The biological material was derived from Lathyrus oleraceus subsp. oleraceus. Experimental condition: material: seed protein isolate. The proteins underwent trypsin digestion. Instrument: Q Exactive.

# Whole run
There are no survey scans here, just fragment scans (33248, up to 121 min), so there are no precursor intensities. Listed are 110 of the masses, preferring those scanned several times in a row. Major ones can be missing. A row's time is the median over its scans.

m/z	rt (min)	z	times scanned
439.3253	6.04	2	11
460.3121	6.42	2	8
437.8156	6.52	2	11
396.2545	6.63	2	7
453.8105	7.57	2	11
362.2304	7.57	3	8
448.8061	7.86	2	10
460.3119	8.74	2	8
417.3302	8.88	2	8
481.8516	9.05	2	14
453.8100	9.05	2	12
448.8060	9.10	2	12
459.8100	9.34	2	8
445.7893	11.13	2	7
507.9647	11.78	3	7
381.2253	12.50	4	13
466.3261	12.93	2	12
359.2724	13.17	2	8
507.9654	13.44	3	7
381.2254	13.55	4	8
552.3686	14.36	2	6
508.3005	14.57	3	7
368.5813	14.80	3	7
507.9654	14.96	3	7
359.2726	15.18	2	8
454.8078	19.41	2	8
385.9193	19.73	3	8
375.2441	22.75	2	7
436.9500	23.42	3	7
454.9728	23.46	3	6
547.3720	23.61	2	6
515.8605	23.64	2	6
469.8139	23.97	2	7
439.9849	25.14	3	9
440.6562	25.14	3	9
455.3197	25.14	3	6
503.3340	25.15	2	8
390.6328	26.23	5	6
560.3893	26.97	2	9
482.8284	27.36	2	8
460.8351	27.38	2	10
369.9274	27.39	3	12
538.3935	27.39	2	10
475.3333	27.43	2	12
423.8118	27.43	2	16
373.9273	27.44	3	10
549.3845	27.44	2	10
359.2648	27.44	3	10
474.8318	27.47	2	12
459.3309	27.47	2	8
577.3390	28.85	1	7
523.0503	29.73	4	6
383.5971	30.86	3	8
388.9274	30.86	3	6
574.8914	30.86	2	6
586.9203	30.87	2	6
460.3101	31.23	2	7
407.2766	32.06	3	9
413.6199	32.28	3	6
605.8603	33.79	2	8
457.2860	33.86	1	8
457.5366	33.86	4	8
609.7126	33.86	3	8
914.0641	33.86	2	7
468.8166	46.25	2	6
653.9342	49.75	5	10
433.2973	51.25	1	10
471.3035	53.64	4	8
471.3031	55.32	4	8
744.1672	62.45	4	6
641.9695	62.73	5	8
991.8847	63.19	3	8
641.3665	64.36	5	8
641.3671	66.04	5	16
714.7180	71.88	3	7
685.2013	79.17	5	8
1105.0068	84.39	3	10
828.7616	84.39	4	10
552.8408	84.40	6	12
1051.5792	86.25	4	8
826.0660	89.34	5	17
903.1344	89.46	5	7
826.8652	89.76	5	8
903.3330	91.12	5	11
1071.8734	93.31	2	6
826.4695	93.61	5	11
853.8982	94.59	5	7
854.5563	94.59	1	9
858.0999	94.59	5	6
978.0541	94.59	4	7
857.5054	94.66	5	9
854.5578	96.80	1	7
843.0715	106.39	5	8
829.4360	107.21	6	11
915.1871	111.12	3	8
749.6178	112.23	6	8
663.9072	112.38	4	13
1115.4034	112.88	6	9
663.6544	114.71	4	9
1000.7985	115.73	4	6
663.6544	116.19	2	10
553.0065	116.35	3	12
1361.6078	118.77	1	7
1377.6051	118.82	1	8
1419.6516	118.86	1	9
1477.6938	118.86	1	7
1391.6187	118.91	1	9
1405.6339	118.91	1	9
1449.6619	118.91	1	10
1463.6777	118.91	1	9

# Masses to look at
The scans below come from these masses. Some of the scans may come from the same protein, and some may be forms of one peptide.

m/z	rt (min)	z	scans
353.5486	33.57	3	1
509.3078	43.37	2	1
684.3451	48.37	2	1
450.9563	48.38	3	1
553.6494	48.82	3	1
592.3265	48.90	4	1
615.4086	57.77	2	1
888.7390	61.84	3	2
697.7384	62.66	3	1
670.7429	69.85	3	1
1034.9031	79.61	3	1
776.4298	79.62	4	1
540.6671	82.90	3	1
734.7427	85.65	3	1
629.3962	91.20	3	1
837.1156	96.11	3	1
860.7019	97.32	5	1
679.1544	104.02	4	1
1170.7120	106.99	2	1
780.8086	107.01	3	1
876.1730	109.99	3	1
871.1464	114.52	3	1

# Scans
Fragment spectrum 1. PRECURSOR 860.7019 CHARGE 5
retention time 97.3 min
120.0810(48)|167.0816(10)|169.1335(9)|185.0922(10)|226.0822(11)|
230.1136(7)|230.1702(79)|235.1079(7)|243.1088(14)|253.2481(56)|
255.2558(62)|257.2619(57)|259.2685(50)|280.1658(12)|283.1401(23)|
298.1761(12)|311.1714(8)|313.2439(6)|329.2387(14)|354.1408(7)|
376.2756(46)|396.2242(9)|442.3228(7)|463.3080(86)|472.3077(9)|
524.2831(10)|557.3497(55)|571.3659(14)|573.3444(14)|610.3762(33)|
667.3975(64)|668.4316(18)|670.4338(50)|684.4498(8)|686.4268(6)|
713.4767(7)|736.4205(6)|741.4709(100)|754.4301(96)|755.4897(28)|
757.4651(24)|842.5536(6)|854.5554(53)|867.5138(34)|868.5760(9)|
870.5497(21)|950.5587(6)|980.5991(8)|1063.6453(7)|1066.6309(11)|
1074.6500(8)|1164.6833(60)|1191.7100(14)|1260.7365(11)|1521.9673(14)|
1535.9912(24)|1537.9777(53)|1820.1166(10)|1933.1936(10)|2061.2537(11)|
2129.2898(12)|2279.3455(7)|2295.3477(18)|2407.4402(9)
Assigned peaks: none made
Best candidate: unassigned

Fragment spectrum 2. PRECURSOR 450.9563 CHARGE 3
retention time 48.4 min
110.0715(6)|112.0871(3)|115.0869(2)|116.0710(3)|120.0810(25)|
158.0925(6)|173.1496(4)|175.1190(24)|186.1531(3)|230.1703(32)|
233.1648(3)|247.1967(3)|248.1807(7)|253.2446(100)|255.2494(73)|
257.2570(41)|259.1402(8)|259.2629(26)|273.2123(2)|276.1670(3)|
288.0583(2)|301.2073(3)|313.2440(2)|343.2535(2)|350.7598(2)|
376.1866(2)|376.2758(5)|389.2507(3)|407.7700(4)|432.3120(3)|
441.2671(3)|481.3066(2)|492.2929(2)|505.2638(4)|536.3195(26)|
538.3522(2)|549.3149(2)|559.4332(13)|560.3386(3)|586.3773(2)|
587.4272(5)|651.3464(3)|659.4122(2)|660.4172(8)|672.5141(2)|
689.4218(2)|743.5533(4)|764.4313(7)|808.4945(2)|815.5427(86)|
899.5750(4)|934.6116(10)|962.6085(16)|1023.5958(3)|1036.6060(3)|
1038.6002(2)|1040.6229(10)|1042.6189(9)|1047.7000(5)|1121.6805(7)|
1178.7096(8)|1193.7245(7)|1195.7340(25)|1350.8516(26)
Assigned peaks: 815.5427 b3; 230.1703 cleaved tag; 536.3195 y4; 1350.8516 precursor; 120.0810 immonium F; 175.1190 y1; 962.6085 b4; 559.4332 a1; 934.6116 a4; 259.1402 y2-NH3; 764.4313 y6; 158.0925 y1-NH3; 587.4272 b1; 112.0871 immonium R-NH3; 276.1670 y2; 651.3464 y5; 389.2507 y3; 376.1866 internal LDF; 672.5141 a2; 350.7598 b2++; 538.3522 b5++
Best candidate: [+229.1629]-K[+229.1629]LDFLTR (99%)

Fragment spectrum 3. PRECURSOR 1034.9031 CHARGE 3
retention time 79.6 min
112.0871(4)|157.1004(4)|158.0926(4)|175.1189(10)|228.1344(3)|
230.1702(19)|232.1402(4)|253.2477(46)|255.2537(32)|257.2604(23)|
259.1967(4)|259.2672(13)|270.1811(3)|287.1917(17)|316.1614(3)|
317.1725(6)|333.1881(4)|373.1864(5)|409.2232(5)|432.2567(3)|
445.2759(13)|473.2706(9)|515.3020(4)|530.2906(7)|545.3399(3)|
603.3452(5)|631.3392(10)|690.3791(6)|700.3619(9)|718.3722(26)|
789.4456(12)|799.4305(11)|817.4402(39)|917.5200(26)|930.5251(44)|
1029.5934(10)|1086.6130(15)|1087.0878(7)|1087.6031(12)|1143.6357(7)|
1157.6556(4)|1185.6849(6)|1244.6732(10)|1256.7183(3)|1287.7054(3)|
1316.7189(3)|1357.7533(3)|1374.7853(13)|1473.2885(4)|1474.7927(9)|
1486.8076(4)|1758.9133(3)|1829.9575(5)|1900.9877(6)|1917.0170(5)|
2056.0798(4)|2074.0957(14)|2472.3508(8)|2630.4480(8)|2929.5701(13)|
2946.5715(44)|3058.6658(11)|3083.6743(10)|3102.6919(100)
Assigned peaks: 3102.6919 precursor; 930.5251 b7; 817.4402 b6; 917.5200 y8; 718.3722 b5; 230.1702 cleaved tag; 287.1917 b1; 1086.6130 b9; 2074.0957 y20; 1374.7853 y12; 445.2759 a2; 789.4456 a6; 799.4305 b6-H2O; 1029.5934 b8; 631.3392 b4; 1244.6732 y11-NH3; 175.1189 y1; 700.3619 b5-H2O; 473.2706 b2; 2472.3508 y24; 1143.6357 y22++; 530.2906 b3; 1087.0878 y21++; 1900.9877 y18-NH3; 690.3791 a5; 1185.6849 b10; 373.1864 internal PFQ; 603.3452 a4; 1829.9575 y17-NH3; 259.1967 a1; 1486.8076 y13-NH3; 333.1881 y3; 158.0926 y1-NH3; 232.1402 y2; 2056.0798 y20-H2O; 112.0871 immonium R-NH3; 1758.9133 y16-NH3; 1256.7183 b11; 1357.7533 y12-NH3; 545.3399 y5; 316.1614 y3-NH3; 270.1811 internal IVG; 228.1344 internal GVA; 432.2567 y4
Best candidate: [+229.1629]-GWGTSVIVGVAASGQEISTRPFQLVTGR (99%)

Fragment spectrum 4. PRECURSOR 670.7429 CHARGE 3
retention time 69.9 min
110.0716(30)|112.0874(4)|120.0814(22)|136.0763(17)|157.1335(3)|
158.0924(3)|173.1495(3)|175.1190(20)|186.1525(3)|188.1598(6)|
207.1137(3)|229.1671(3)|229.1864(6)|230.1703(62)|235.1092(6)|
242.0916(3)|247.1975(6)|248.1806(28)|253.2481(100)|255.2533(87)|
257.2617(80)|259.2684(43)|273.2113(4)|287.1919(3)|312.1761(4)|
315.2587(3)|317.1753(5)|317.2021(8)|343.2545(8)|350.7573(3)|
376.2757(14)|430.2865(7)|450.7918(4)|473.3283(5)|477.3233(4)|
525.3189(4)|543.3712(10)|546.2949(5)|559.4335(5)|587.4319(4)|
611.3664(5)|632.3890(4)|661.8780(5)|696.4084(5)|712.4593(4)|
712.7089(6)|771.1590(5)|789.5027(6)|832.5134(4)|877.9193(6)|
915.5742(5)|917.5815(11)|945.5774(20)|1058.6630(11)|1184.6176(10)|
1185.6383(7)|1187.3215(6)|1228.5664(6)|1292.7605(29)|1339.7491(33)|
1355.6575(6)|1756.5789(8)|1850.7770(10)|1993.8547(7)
Assigned peaks: 230.1703 cleaved tag; 1292.7605 b7; 120.0814 immonium F; 945.5774 b4; 175.1190 y1; 136.0763 immonium Y; 917.5815 a4; 1058.6630 b5; 789.5027 y7; 611.3664 b6++; 661.8780 y11++; 559.4335 a1; 112.0874 immonium R-NH3; 587.4319 b1; 158.0924 y1-NH3
Best candidate: [+229.1629]-K[+229.1629]TQELYAIVFLAR (70%)

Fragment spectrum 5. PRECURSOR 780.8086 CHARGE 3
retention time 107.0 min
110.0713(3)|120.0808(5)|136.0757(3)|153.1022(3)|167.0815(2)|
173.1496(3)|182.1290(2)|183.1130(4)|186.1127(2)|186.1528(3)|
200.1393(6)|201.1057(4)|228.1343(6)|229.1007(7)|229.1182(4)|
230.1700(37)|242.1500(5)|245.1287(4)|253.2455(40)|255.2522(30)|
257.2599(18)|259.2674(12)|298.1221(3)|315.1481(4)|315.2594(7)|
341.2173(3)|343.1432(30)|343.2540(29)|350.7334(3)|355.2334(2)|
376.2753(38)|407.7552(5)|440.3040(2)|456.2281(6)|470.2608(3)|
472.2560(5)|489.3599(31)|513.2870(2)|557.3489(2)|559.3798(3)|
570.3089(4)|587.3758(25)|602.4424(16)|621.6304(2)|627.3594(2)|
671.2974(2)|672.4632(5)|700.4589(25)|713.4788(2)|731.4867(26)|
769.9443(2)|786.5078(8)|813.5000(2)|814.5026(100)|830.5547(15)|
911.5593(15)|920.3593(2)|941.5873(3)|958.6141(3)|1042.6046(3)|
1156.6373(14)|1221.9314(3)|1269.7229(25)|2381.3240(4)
Assigned peaks: 814.5026 b5; 376.2753 y1; 230.1700 cleaved tag; 489.3599 y2; 343.1432 internal NPM; 343.2540 b1; 731.4867 y4; 700.4589 b4; 1269.7229 b9; 587.3758 b3; 602.4424 y3; 911.5593 b6; 830.5547 y5; 1156.6373 b8; 786.5078 a5; 315.2594 a1; 229.1007 internal PM; 228.1343 internal LN; 200.1393 internal LN-CO; 456.2281 internal LNPM; 242.1500 internal LQ; 120.0808 immonium F; 472.2560 internal PFLN; 672.4632 a4; 245.1287 internal PF; 201.1057 internal PM-CO; 229.1182 internal VE; 559.3798 a3; 941.5873 y6-NH3; 341.2173 internal NLL; 1042.6046 b7; 958.6141 y6; 470.2608 internal LQVE; 713.4788 y4-H2O; 355.2334 internal LLQ; 440.3040 b2
Best candidate: [+229.1629]-LPFLNPMNLLQVEILK[+229.1629] (99%)

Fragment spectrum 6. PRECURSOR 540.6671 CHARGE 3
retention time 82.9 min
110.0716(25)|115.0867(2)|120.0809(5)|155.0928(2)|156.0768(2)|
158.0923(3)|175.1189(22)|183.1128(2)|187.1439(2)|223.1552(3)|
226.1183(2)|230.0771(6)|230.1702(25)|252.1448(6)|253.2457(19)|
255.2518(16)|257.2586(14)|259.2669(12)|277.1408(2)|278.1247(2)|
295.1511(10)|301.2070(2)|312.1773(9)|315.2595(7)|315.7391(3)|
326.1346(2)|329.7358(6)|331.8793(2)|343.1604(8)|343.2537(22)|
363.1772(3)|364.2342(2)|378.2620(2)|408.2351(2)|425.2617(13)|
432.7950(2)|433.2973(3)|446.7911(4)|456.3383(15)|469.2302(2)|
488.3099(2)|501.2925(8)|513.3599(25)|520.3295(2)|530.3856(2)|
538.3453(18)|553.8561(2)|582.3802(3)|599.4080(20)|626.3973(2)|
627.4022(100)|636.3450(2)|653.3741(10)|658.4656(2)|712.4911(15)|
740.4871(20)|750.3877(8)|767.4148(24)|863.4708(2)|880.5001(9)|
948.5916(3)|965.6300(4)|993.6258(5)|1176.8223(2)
Assigned peaks: 627.4022 b4; 513.3599 b3; 110.0716 immonium H; 230.1702 cleaved tag; 767.4148 y6; 175.1189 y1; 343.2537 b1; 740.4871 b5; 599.4080 a4; 538.3453 y4; 456.3383 b2; 712.4911 a5; 425.2617 y3; 295.1511 y2-NH3; 653.3741 y5; 312.1773 y2; 880.5001 y7; 750.3877 y6-NH3; 343.1604 internal LND; 315.2595 a1; 230.0771 internal ND; 158.0923 y1-NH3; 408.2351 y3-NH3; 364.2342 internal ILH; 863.4708 y7-NH3; 636.3450 y5-NH3
Best candidate: [+229.1629]-LLGNLLNDILHR (99%)

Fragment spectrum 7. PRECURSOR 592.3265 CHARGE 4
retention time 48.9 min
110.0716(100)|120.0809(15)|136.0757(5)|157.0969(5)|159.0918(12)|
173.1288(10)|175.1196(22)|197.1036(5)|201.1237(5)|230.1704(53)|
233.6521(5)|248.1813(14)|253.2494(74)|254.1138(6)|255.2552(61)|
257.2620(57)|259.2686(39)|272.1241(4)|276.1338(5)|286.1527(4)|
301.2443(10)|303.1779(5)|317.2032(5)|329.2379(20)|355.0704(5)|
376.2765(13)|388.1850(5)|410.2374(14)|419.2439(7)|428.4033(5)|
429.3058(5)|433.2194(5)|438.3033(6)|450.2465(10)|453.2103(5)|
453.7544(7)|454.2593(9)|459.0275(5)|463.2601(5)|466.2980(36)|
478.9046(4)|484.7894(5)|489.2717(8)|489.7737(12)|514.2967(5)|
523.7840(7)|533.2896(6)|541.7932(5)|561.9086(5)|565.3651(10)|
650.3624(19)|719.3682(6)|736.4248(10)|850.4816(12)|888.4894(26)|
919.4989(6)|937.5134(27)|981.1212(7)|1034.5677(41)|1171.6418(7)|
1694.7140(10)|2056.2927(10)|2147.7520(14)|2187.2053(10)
Assigned peaks: 110.0716 immonium H; 230.1704 cleaved tag; 1034.5677 y9; 466.2980 b2; 937.5134 y8; 175.1196 y1; 329.2379 b1; 650.3624 y5; 120.0809 immonium F; 410.2374 b6-H2O++; 850.4816 y7; 301.2443 a1; 173.1288 internal SI-CO; 565.3651 b3; 736.4248 b5; 450.2465 y3; 489.2717 b8-H2O++; 419.2439 b6++; 453.7544 b7-H2O++; 919.4989 y8-H2O; 438.3033 a2; 254.1138 internal PSS-H2O; 276.1338 internal FQ; 303.1779 y2; 201.1237 internal SI; 233.6521 b2++; 541.7932 b9++; 433.2194 y3-NH3; 157.0969 internal VG; 286.1527 y2-NH3; 272.1241 internal PSS
Best candidate: [+229.1629]-VHVGNTSASHIPSSISIFQR (99%)

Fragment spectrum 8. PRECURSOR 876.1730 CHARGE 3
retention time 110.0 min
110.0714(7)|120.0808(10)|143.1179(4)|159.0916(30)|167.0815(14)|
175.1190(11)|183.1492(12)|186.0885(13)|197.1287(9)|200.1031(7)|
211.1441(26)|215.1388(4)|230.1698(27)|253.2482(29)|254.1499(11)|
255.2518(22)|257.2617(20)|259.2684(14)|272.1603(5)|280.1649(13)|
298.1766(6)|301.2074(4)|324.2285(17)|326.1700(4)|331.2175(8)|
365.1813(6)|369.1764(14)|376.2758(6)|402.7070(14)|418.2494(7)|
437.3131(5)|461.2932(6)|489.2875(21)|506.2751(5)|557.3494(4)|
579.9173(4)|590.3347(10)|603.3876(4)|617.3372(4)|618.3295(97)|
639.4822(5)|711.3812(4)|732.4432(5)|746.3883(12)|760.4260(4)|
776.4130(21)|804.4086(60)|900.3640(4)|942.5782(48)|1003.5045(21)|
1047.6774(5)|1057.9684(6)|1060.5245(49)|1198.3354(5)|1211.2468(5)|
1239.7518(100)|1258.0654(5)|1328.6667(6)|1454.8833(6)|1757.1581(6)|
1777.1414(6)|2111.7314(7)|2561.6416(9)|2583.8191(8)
Assigned peaks: 1239.7518 y11; 618.3295 b4; 804.4086 b5; 1060.5245 b8; 942.5782 y8; 159.0916 immonium W; 230.1698 cleaved tag; 211.1441 internal LP; 489.2875 b3; 1003.5045 b7; 776.4130 a5; 324.2285 internal IPL; 280.1649 internal LPS-H2O; 186.0885 internal QG; 183.1492 internal LP-CO; 175.1190 y1; 254.1499 internal GLT-H2O; 590.3347 a4; 197.1287 internal LT-H2O; 331.2175 b1; 200.1031 internal AQ; 418.2494 b2; 298.1766 internal LPS; 461.2932 a3; 272.1603 internal GLT; 506.2751 y4; 437.3131 internal IPLI; 732.4432 y6; 215.1388 internal LT
Best candidate: [+229.1629]-TSAEWAQGLTLPSIPLILSMLR (90%)

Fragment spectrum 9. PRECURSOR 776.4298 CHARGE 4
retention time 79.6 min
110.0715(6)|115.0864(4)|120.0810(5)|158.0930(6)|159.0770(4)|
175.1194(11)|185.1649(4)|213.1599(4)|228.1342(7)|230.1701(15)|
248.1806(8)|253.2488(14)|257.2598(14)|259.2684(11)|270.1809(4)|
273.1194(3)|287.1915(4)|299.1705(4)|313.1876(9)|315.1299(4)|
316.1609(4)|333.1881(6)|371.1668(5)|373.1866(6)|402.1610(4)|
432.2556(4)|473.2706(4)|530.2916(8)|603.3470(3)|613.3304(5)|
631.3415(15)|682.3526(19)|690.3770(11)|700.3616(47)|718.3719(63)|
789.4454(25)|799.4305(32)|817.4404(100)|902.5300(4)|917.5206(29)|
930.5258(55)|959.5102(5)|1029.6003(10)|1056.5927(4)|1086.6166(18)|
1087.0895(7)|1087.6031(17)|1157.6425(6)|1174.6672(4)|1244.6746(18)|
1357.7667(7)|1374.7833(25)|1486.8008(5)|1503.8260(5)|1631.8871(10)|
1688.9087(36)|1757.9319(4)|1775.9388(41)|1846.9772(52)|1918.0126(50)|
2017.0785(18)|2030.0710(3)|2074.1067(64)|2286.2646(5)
Same neutral mass as scan 3, at another charge and at about the same time. Recurring here: that scan's b9, y1, y3, y4, y8, y12, y20 and y21++.
Assigned peaks: 817.4404 b6; 2074.1067 y20; 718.3719 b5; 930.5258 b7; 1846.9772 y17; 1918.0126 y18; 700.3616 b5-H2O; 1775.9388 y16; 1688.9087 y15; 799.4305 b6-H2O; 917.5206 y8; 1374.7833 y12; 789.4454 a6; 1244.6746 y11-NH3; 2017.0785 y19; 1086.6166 b9; 631.3415 b4; 230.1701 cleaved tag; 175.1194 y1; 690.3770 a5; 1631.8871 y14; 1029.6003 b8; 530.2916 b3; 228.1342 internal GVA; 1357.7667 y12-NH3; 1087.0895 y21++; 373.1866 internal PFQ; 1157.6425 y10-NH3; 333.1881 y3; 158.0930 y1-NH3; 120.0810 immonium F; 613.3304 b4-H2O; 959.5102 y18++; 2286.2646 y22; 1486.8008 y13-NH3; 1503.8260 y13; 1757.9319 y16-H2O; 402.1610 internal SGQE; 287.1915 b1; 213.1599 internal VI; 315.1299 internal GQE; 270.1809 internal IVG; 432.2556 y4; 473.2706 b2; 185.1649 internal VI-CO; 902.5300 a7; 159.0770 internal GT; 1056.5927 y9-NH3; 1174.6672 y10; 316.1609 y3-NH3; 299.1705 internal GVAA; 273.1194 internal SGQ; 2030.0710 b19; 603.3470 a4
Best candidate: [+229.1629]-GWGTSVIVGVAASGQEISTRPFQLVTGR (99%)

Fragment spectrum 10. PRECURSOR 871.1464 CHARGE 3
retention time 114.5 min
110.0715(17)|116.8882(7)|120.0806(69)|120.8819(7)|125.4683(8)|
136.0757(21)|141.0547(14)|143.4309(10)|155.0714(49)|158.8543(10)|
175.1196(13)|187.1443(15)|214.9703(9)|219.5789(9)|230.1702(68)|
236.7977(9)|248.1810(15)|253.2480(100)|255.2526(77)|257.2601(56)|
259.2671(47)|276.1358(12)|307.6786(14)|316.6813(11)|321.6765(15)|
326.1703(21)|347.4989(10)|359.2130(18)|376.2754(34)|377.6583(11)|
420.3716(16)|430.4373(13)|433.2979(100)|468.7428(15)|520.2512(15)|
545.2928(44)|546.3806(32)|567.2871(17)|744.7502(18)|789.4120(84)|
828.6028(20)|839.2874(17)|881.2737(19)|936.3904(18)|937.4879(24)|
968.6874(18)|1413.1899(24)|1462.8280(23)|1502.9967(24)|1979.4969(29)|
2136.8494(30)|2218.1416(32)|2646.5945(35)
Assigned peaks: 433.2979 y2; 789.4120 b4; 120.0806 immonium F; 230.1702 cleaved tag; 545.2928 b2; 376.2754 y1; 546.3806 y3; 2218.1416 b17-H2O; 359.2130 b1
Best candidate: [+229.1629]-EWPFFQSTIDLIEMVLGK[+229.1629] (90%)

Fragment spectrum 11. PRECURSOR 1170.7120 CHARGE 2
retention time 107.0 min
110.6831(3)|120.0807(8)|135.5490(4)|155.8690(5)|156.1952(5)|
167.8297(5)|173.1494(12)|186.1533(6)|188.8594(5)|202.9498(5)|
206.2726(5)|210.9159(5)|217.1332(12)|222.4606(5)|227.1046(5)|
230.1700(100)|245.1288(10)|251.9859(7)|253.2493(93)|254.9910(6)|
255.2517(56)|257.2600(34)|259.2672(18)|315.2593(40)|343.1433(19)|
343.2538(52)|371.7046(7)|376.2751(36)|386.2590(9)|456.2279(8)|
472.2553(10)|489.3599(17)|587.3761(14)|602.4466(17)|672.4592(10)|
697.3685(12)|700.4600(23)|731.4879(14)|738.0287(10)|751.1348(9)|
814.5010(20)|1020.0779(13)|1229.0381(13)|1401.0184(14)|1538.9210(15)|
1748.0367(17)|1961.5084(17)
The same neutral mass as scan 5, in a different charge state and at about the same time. The peaks in common include scan 5's b1, b3, b4, b5, y1, y2, y3 and y4.
Assigned peaks: 230.1700 cleaved tag; 343.2538 b1; 315.2593 a1; 376.2751 y1; 700.4600 b4; 814.5010 b5; 343.1433 internal NPM; 602.4466 y3; 489.3599 y2; 587.3761 b3; 731.4879 y4; 697.3685 internal PMNLLQ; 472.2553 internal PFLN; 120.0807 immonium F; 456.2279 internal LNPM
Best candidate: [+229.1629]-LPFLNPMNLLQVEILK[+229.1629] (99%)

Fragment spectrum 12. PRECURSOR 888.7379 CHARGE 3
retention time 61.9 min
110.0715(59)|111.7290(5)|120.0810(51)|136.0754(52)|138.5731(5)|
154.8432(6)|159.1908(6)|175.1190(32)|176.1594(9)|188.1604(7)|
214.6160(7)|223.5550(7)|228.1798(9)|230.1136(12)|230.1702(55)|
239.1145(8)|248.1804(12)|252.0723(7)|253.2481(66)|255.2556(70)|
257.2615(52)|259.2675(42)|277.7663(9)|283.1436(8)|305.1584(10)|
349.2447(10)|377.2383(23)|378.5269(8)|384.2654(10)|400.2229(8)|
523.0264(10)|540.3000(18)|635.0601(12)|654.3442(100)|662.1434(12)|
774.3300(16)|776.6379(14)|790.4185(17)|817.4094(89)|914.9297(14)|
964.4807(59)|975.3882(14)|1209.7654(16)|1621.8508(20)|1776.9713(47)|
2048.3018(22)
Assigned peaks: 654.3442 b3; 817.4094 b4; 110.0715 immonium H; 964.4807 b5; 230.1702 cleaved tag; 136.0754 immonium Y; 120.0810 immonium F; 175.1190 y1; 377.2383 b1; 540.3000 b2; 230.1136 internal TQ; 349.2447 a1
Best candidate: [+229.1629]-FYNYFLTQLHEM[+15.9949]QNHC[+45.9877]ER (70%)

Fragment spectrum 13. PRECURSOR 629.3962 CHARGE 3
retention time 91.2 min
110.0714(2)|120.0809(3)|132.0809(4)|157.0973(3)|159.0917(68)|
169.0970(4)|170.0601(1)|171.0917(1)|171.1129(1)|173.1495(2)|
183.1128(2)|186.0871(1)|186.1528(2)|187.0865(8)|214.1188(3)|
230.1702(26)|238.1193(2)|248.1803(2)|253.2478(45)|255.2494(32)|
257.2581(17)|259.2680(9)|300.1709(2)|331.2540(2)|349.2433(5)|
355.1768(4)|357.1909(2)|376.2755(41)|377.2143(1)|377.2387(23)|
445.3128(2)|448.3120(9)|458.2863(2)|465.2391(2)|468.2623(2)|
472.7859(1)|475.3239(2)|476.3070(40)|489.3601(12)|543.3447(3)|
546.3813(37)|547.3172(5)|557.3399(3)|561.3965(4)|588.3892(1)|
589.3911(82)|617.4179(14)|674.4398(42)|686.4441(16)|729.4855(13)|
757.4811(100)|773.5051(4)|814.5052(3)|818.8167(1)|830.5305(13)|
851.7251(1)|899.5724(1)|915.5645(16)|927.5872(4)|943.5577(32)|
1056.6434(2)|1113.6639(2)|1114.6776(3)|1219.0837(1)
Assigned peaks: 757.4811 b5; 589.3911 b3; 159.0917 immonium W; 674.4398 y5; 376.2755 y1; 476.3070 b2; 546.3813 y3; 943.5577 b6; 230.1702 cleaved tag; 377.2387 b1; 686.4441 b4; 915.5645 a6; 617.4179 y4; 729.4855 a5; 830.5305 y7; 489.3601 y2; 448.3120 a2; 349.2433 a1; 355.1768 internal PAW; 169.0970 internal PA; 773.5051 y6; 561.3965 a3; 214.1188 internal GVG; 157.0973 internal GV; 120.0809 immonium F; 300.1709 internal WL; 1113.6639 b8; 1056.6434 b7; 357.1909 internal WLG; 468.2623 internal LPAW; 186.0871 internal GAG; 171.1129 internal LG
Best candidate: [+229.1629]-FVLPAWLGVGAGLK[+229.1629] (99%)

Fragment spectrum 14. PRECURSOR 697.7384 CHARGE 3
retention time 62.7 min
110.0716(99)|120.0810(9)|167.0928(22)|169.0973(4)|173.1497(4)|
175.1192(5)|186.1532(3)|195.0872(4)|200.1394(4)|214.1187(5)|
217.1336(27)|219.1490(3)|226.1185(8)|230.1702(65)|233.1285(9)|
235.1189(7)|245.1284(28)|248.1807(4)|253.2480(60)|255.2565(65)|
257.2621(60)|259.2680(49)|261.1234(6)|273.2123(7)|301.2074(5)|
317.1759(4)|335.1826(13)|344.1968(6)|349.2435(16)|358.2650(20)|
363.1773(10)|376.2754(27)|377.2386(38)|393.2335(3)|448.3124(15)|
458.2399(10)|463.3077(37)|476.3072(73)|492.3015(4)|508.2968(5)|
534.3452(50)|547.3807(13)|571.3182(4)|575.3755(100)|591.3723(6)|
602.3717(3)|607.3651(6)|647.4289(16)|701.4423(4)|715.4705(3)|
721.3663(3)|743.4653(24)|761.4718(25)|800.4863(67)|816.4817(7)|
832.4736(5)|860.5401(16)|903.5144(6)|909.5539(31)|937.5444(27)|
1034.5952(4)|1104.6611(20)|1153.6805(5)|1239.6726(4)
Assigned peaks: none made
Best candidate: not identified

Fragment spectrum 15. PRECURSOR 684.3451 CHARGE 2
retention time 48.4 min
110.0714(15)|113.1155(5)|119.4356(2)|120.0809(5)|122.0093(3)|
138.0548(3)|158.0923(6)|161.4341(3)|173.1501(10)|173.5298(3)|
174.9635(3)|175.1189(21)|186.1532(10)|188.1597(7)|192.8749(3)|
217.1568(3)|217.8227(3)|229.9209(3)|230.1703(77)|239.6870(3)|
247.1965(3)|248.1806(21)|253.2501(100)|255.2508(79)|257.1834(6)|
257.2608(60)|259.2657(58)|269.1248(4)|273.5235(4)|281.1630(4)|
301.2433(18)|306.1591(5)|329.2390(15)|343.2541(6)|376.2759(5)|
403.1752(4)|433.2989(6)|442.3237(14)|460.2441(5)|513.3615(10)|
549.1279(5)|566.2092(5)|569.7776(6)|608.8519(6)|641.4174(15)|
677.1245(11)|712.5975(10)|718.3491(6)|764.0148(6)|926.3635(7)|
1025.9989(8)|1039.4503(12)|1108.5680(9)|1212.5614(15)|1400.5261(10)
Assigned peaks: 230.1703 cleaved tag; 175.1189 y1; 301.2433 a1; 329.2390 b1; 641.4174 b4; 442.3237 b2; 1039.4503 y9; 513.3615 b3; 926.3635 y8; 158.0923 y1-NH3; 306.1591 y2; 403.1752 y3-NH3
Best candidate: [+229.1629]-VLAQSAC[+45.9877]NMR (90%)

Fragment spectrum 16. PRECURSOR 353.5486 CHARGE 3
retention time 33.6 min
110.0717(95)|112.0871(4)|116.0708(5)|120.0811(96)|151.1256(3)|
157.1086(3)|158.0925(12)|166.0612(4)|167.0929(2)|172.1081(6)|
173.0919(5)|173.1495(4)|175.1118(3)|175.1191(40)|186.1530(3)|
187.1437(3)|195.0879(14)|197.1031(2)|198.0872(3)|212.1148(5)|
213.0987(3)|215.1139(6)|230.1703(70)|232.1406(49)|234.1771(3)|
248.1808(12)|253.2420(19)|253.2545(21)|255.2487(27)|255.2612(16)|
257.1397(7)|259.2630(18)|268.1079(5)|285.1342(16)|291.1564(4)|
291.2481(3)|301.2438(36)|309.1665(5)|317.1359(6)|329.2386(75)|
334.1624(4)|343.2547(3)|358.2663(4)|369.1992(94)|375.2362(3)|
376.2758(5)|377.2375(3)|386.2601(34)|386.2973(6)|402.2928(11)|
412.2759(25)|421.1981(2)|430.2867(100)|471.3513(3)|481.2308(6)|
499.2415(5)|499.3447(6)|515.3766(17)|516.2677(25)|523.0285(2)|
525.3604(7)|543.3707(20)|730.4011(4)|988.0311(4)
Assigned peaks: 430.2867 b2; 120.0811 immonium F; 110.0717 immonium H; 369.1992 y3; 329.2386 b1; 230.1703 cleaved tag; 232.1406 y2; 175.1191 y1; 301.2438 a1; 516.2677 y4; 412.2759 b2-H2O; 543.3707 b3; 515.3766 a3; 285.1342 internal FH; 195.0879 internal HG; 158.0925 y1-NH3; 402.2928 a2; 257.1397 internal FH-CO; 525.3604 b3-H2O; 215.1139 y2-NH3; 499.2415 y4-NH3; 112.0871 immonium R-NH3; 730.4011 y6; 157.1086 y1-H2O; 167.0929 internal HG-CO
Best candidate: [+229.1629]-VTLFHGR (99%)

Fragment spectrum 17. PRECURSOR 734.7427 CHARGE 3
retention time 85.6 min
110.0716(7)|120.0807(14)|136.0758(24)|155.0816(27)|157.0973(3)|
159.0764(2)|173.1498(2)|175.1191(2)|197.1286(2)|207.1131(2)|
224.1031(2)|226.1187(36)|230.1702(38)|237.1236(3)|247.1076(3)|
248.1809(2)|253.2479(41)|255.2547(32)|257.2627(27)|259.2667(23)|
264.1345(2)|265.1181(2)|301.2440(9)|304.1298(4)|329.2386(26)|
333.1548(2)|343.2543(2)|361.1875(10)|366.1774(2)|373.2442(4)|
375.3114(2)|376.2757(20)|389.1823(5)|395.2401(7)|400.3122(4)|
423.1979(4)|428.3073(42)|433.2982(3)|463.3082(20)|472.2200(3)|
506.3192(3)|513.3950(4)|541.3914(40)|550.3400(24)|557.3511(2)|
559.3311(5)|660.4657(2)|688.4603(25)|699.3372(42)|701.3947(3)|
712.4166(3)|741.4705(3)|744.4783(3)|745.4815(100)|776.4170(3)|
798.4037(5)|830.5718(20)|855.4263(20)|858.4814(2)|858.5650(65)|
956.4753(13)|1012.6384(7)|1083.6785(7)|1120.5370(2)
Assigned peaks: 745.4815 b5; 858.5650 b6; 428.3073 b2; 699.3372 y4; 541.3914 b3; 230.1702 cleaved tag; 226.1187 internal PGA; 155.0816 internal PG; 329.2386 b1; 688.4603 b4; 550.3400 y3; 136.0758 immonium Y; 463.3082 y2; 376.2757 y1; 830.5718 a6; 855.4263 y6; 120.0807 immonium F; 956.4753 y7; 301.2440 a1; 1012.6384 b8; 1083.6785 b9; 798.4037 y5; 389.1823 internal PGAY; 513.3950 a3; 400.3122 a2; 157.0973 internal GV; 247.1076 internal YT-H2O; 237.1236 internal YT-CO; 159.0764 internal TG; 660.4657 a4; 265.1181 internal YT
Best candidate: [+229.1629]-VVIFGLPGAYTGVC[+45.9877]SSK[+229.1629] (90%)

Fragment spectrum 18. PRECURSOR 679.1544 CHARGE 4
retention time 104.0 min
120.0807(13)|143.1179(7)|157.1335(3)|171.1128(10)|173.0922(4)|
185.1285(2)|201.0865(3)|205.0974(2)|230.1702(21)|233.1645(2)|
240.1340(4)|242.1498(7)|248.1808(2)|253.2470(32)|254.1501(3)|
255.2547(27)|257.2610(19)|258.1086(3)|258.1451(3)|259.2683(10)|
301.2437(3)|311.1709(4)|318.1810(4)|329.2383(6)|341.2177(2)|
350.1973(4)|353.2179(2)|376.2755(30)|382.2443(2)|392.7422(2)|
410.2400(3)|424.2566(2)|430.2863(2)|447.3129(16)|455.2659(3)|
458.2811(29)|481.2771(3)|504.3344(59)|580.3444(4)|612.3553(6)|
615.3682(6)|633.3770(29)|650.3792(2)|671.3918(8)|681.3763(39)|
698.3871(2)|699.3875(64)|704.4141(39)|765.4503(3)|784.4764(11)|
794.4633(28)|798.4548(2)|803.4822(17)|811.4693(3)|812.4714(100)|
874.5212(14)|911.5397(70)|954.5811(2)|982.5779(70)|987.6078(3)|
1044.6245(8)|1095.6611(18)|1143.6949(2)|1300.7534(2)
Assigned peaks: 812.4714 b6; 911.5397 b7; 982.5779 b8; 699.3875 b5; 504.3344 y3; 681.3763 b5-H2O; 704.4141 y5; 376.2755 y1; 458.2811 b2; 633.3770 y4; 794.4633 b6-H2O; 230.1702 cleaved tag; 1095.6611 b9; 803.4822 y6; 447.3129 y2; 874.5212 y7; 120.0807 immonium F; 784.4764 a6; 171.1128 internal VA; 1044.6245 y9; 671.3918 a5; 143.1179 internal VA-CO; 242.1498 internal GLA; 612.3553 b4; 329.2383 b1; 615.3682 y4-H2O; 318.1810 internal IFG; 240.1340 internal GSI-H2O; 173.0922 internal AE-CO; 987.6078 y8; 201.0865 internal AE; 301.2437 a1; 157.1335 internal AI-CO; 258.1451 internal GSI; 258.1086 internal AEG; 205.0974 internal FG; 1143.6949 y10; 430.2863 a2; 954.5811 a8; 185.1285 internal AI; 341.2177 internal VGLA
Best candidate: [+229.1629]-VEPGSIVAIFGLGTVGLAVAEGAK[+229.1629] (99%)

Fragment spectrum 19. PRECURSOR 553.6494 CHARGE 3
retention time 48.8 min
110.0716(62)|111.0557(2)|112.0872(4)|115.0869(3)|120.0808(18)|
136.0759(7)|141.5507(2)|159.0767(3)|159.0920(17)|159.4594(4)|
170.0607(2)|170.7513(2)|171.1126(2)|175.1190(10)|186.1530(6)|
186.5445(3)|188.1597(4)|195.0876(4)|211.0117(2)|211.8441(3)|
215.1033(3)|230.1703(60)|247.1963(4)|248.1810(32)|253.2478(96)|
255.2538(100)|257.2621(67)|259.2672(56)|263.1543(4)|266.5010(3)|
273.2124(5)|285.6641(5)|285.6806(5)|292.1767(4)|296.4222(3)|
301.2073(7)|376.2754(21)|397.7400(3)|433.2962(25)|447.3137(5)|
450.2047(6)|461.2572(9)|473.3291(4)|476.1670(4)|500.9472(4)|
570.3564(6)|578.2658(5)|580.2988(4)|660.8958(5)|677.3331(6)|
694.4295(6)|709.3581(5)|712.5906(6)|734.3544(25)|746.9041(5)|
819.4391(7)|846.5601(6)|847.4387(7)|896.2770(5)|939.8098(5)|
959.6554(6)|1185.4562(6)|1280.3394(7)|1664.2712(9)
Assigned peaks: 110.0716 immonium H; 230.1703 cleaved tag; 433.2962 y2; 734.3544 b5; 376.2754 y1; 819.4391 a6; 847.4387 b6; 301.2073 b1; 570.3564 y3; 450.2047 b2; 677.3331 b4; 273.2124 a1; 285.6806 y3++; 397.7400 y5-NH3++
Best candidate: [+229.1629]-AC[+45.9877]INGLQIHGK[+229.1629] as its M+1 isotope (90%)

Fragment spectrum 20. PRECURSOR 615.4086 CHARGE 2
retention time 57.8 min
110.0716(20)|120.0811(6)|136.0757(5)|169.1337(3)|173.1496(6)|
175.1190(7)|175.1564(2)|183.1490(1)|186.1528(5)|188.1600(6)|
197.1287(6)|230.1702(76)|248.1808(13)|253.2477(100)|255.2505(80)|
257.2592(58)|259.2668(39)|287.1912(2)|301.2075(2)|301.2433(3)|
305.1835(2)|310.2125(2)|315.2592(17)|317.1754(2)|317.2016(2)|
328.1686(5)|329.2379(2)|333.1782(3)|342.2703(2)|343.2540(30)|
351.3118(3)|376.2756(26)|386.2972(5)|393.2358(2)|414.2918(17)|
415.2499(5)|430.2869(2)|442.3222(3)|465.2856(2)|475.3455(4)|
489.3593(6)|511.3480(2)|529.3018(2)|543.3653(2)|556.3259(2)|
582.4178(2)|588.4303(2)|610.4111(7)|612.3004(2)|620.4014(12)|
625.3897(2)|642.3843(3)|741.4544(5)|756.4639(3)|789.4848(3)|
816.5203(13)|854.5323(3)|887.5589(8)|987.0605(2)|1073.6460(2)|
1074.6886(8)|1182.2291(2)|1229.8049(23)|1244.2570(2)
Assigned peaks: 230.1702 cleaved tag; 343.2540 b1; 376.2756 y1; 1229.8049 precursor; 315.2592 a1; 414.2918 b2; 816.5203 y5; 620.4014 y3; 887.5589 y6; 610.4111 b4; 489.3593 y2; 386.2972 a2; 741.4544 b5; 328.1686 internal PVM; 854.5323 b6; 582.4178 a4; 511.3480 b3
Best candidate: [+229.1629]-LAPVMIK[+229.1629] (99%)

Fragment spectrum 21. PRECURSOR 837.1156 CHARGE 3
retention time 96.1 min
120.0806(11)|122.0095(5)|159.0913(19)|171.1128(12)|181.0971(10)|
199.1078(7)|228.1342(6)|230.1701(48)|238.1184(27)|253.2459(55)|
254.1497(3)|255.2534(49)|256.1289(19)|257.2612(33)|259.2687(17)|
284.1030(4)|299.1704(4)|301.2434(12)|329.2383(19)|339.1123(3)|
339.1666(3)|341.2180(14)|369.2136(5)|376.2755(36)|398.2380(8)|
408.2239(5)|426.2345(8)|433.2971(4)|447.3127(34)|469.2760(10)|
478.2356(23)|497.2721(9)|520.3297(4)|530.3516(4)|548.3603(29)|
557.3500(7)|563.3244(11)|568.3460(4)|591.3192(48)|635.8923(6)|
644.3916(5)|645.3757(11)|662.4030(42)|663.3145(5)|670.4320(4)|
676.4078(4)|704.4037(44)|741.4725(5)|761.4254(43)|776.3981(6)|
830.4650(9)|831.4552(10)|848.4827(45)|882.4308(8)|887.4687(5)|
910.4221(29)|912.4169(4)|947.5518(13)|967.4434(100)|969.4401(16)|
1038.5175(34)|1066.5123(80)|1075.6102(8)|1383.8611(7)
Assigned peaks: 967.4434 b7; 1066.5123 b8; 230.1701 cleaved tag; 591.3192 b3; 848.4827 y5; 704.4037 b4; 761.4254 b5; 662.4030 y4; 376.2755 y1; 447.3127 y2; 1038.5175 a8; 548.3603 y3; 910.4221 b6; 238.1184 internal PTG-H2O; 478.2356 b2; 159.0913 immonium W; 256.1289 internal PTG; 329.2383 b1; 341.2180 internal LGAV; 947.5518 y6; 301.2434 a1; 171.1128 internal LG; 645.3757 y4-NH3; 563.3244 a3; 831.4552 y5-NH3; 181.0971 internal PT-H2O; 830.4650 y5-H2O; 497.2721 internal PTGLGA; 1075.6102 y8; 426.2345 internal PTGLG; 882.4308 a6; 199.1078 internal PT; 228.1342 internal GLG; 644.3916 y4-H2O; 369.2136 internal PTGL; 676.4078 a4; 530.3516 y3-H2O; 299.1704 internal GLGA; 254.1497 internal GVP
Best candidate: [+229.1629]-VC[+45.9877]LLGC[+45.9877]GVPTGLGAVWNTAK[+229.1629] (90%)

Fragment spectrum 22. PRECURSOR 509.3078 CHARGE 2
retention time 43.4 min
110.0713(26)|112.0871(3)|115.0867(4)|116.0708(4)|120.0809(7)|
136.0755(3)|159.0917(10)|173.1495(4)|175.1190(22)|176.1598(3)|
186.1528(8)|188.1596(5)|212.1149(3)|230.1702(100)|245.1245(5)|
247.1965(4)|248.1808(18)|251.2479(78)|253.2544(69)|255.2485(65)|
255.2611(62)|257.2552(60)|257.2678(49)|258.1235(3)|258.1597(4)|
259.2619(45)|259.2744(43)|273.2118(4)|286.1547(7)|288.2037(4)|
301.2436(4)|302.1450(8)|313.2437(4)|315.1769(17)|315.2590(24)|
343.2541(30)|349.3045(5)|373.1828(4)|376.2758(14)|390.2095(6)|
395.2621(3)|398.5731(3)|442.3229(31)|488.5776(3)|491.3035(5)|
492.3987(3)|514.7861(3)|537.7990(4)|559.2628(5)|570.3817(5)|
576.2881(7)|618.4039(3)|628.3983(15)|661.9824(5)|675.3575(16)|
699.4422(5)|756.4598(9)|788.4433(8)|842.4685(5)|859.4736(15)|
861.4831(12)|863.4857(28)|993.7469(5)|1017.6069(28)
Assigned peaks: 230.1702 cleaved tag; 442.3229 b2; 343.2541 b1; 1017.6069 precursor; 315.2590 a1; 175.1190 y1; 675.3575 y6; 628.3983 b3; 159.0917 immonium W; 756.4598 b5; 302.1450 y3-NH3; 576.2881 y5; 390.2095 y4; 559.2628 y5-NH3; 245.1245 y2-NH3; 699.4422 b4; 373.1828 y4-NH3; 112.0871 immonium R-NH3
Best candidate: [+229.1629]-IVWAGSR (99%)

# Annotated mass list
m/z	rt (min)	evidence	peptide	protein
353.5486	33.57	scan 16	[+229.1629]-VTLFHGR	phosphoenolpyruvate carboxylase (A0A9D4WDV9)
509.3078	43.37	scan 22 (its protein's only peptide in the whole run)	[+229.1629]-IVWAGSR	Acyl-coenzyme A oxidase (A0A9D5BAB3) (rests on one peptide)
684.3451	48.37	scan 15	[+229.1629]-VLAQSAC[+45.9877]NMR	phosphoenolpyruvate carboxylase (A0A9D4WDV9)
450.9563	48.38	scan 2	[+229.1629]-K[+229.1629]LDFLTR	phosphoenolpyruvate carboxylase (A0A9D4WDV9)
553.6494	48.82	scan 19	[+229.1629]-AC[+45.9877]INGLQIHGK[+229.1629] as its M+1 isotope	Auxin transport protein BIG (A0A9D4Y3L3)
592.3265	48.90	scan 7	[+229.1629]-VHVGNTSASHIPSSISIFQR	Auxin transport protein BIG (A0A9D4Y3L3)
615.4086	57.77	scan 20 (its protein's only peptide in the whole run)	[+229.1629]-LAPVMIK[+229.1629]	Glycylpeptide N-tetradecanoyltransferase (A0A9D5BL71) (rests on one peptide)
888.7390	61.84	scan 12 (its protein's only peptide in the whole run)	[+229.1629]-FYNYFLTQLHEM[+15.9949]QNHC[+45.9877]ER (uncertain)	Bet v I/Major latex protein domain-containing protein (A0A9D5AQL9), if the peptide is right (rests on one peptide)
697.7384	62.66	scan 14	unlabelled	-
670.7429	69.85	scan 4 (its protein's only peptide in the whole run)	[+229.1629]-K[+229.1629]TQELYAIVFLAR (uncertain)	ER lumen protein-retaining receptor (A0A9D4VJ49), if the peptide is right (rests on one peptide)
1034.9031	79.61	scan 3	[+229.1629]-GWGTSVIVGVAASGQEISTRPFQLVTGR	Alcohol dehydrogenase class-3 (P80572)
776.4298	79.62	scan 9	[+229.1629]-GWGTSVIVGVAASGQEISTRPFQLVTGR	Alcohol dehydrogenase class-3 (P80572)
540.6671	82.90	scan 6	[+229.1629]-LLGNLLNDILHR	phosphoenolpyruvate carboxylase (A0A9D4WDV9)
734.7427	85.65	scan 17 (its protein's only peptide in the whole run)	[+229.1629]-VVIFGLPGAYTGVC[+45.9877]SSK[+229.1629]	prx (rests on one peptide)
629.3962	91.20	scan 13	[+229.1629]-FVLPAWLGVGAGLK[+229.1629]	phosphoenolpyruvate carboxylase (A0A9D4WDV9)
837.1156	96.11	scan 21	[+229.1629]-VC[+45.9877]LLGC[+45.9877]GVPTGLGAVWNTAK[+229.1629]	Alcohol dehydrogenase class-3 (P80572)
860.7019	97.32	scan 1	unlabelled	-
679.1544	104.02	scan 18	[+229.1629]-VEPGSIVAIFGLGTVGLAVAEGAK[+229.1629]	Alcohol dehydrogenase class-3 (P80572)
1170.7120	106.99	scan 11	[+229.1629]-LPFLNPMNLLQVEILK[+229.1629]	phosphoenolpyruvate carboxylase (A0A9D4WDV9)
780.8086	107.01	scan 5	[+229.1629]-LPFLNPMNLLQVEILK[+229.1629]	phosphoenolpyruvate carboxylase (A0A9D4WDV9)
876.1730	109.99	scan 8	[+229.1629]-TSAEWAQGLTLPSIPLILSMLR	Auxin transport protein BIG (A0A9D4Y3L3)
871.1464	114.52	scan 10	[+229.1629]-EWPFFQSTIDLIEMVLGK[+229.1629]	phosphoenolpyruvate carboxylase (A0A9D4WDV9)

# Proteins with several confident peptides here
- Scans 2, 5, 6, 10, 11, 13, 15 and 16: 7 peptides of phosphoenolpyruvate carboxylase (KIW84_064879, A0A9D4WDV9). These scans cover residues 23-34, 49-58, 572-578, 736-742, 888-901, 918-935 and 995-1010 of its 1040 residues.
- Scans 3, 9, 18 and 21: 3 peptides of Alcohol dehydrogenase class-3 (P80572). These scans cover residues 171-214 and 287-314 of its 378 residues.
- Scans 7, 8 and 19: 3 peptides of Auxin transport protein BIG (KIW84_036161, A0A9D4Y3L3). These scans cover residues 2220-2239, 4113-4123 and 4549-4570 of its 5099 residues.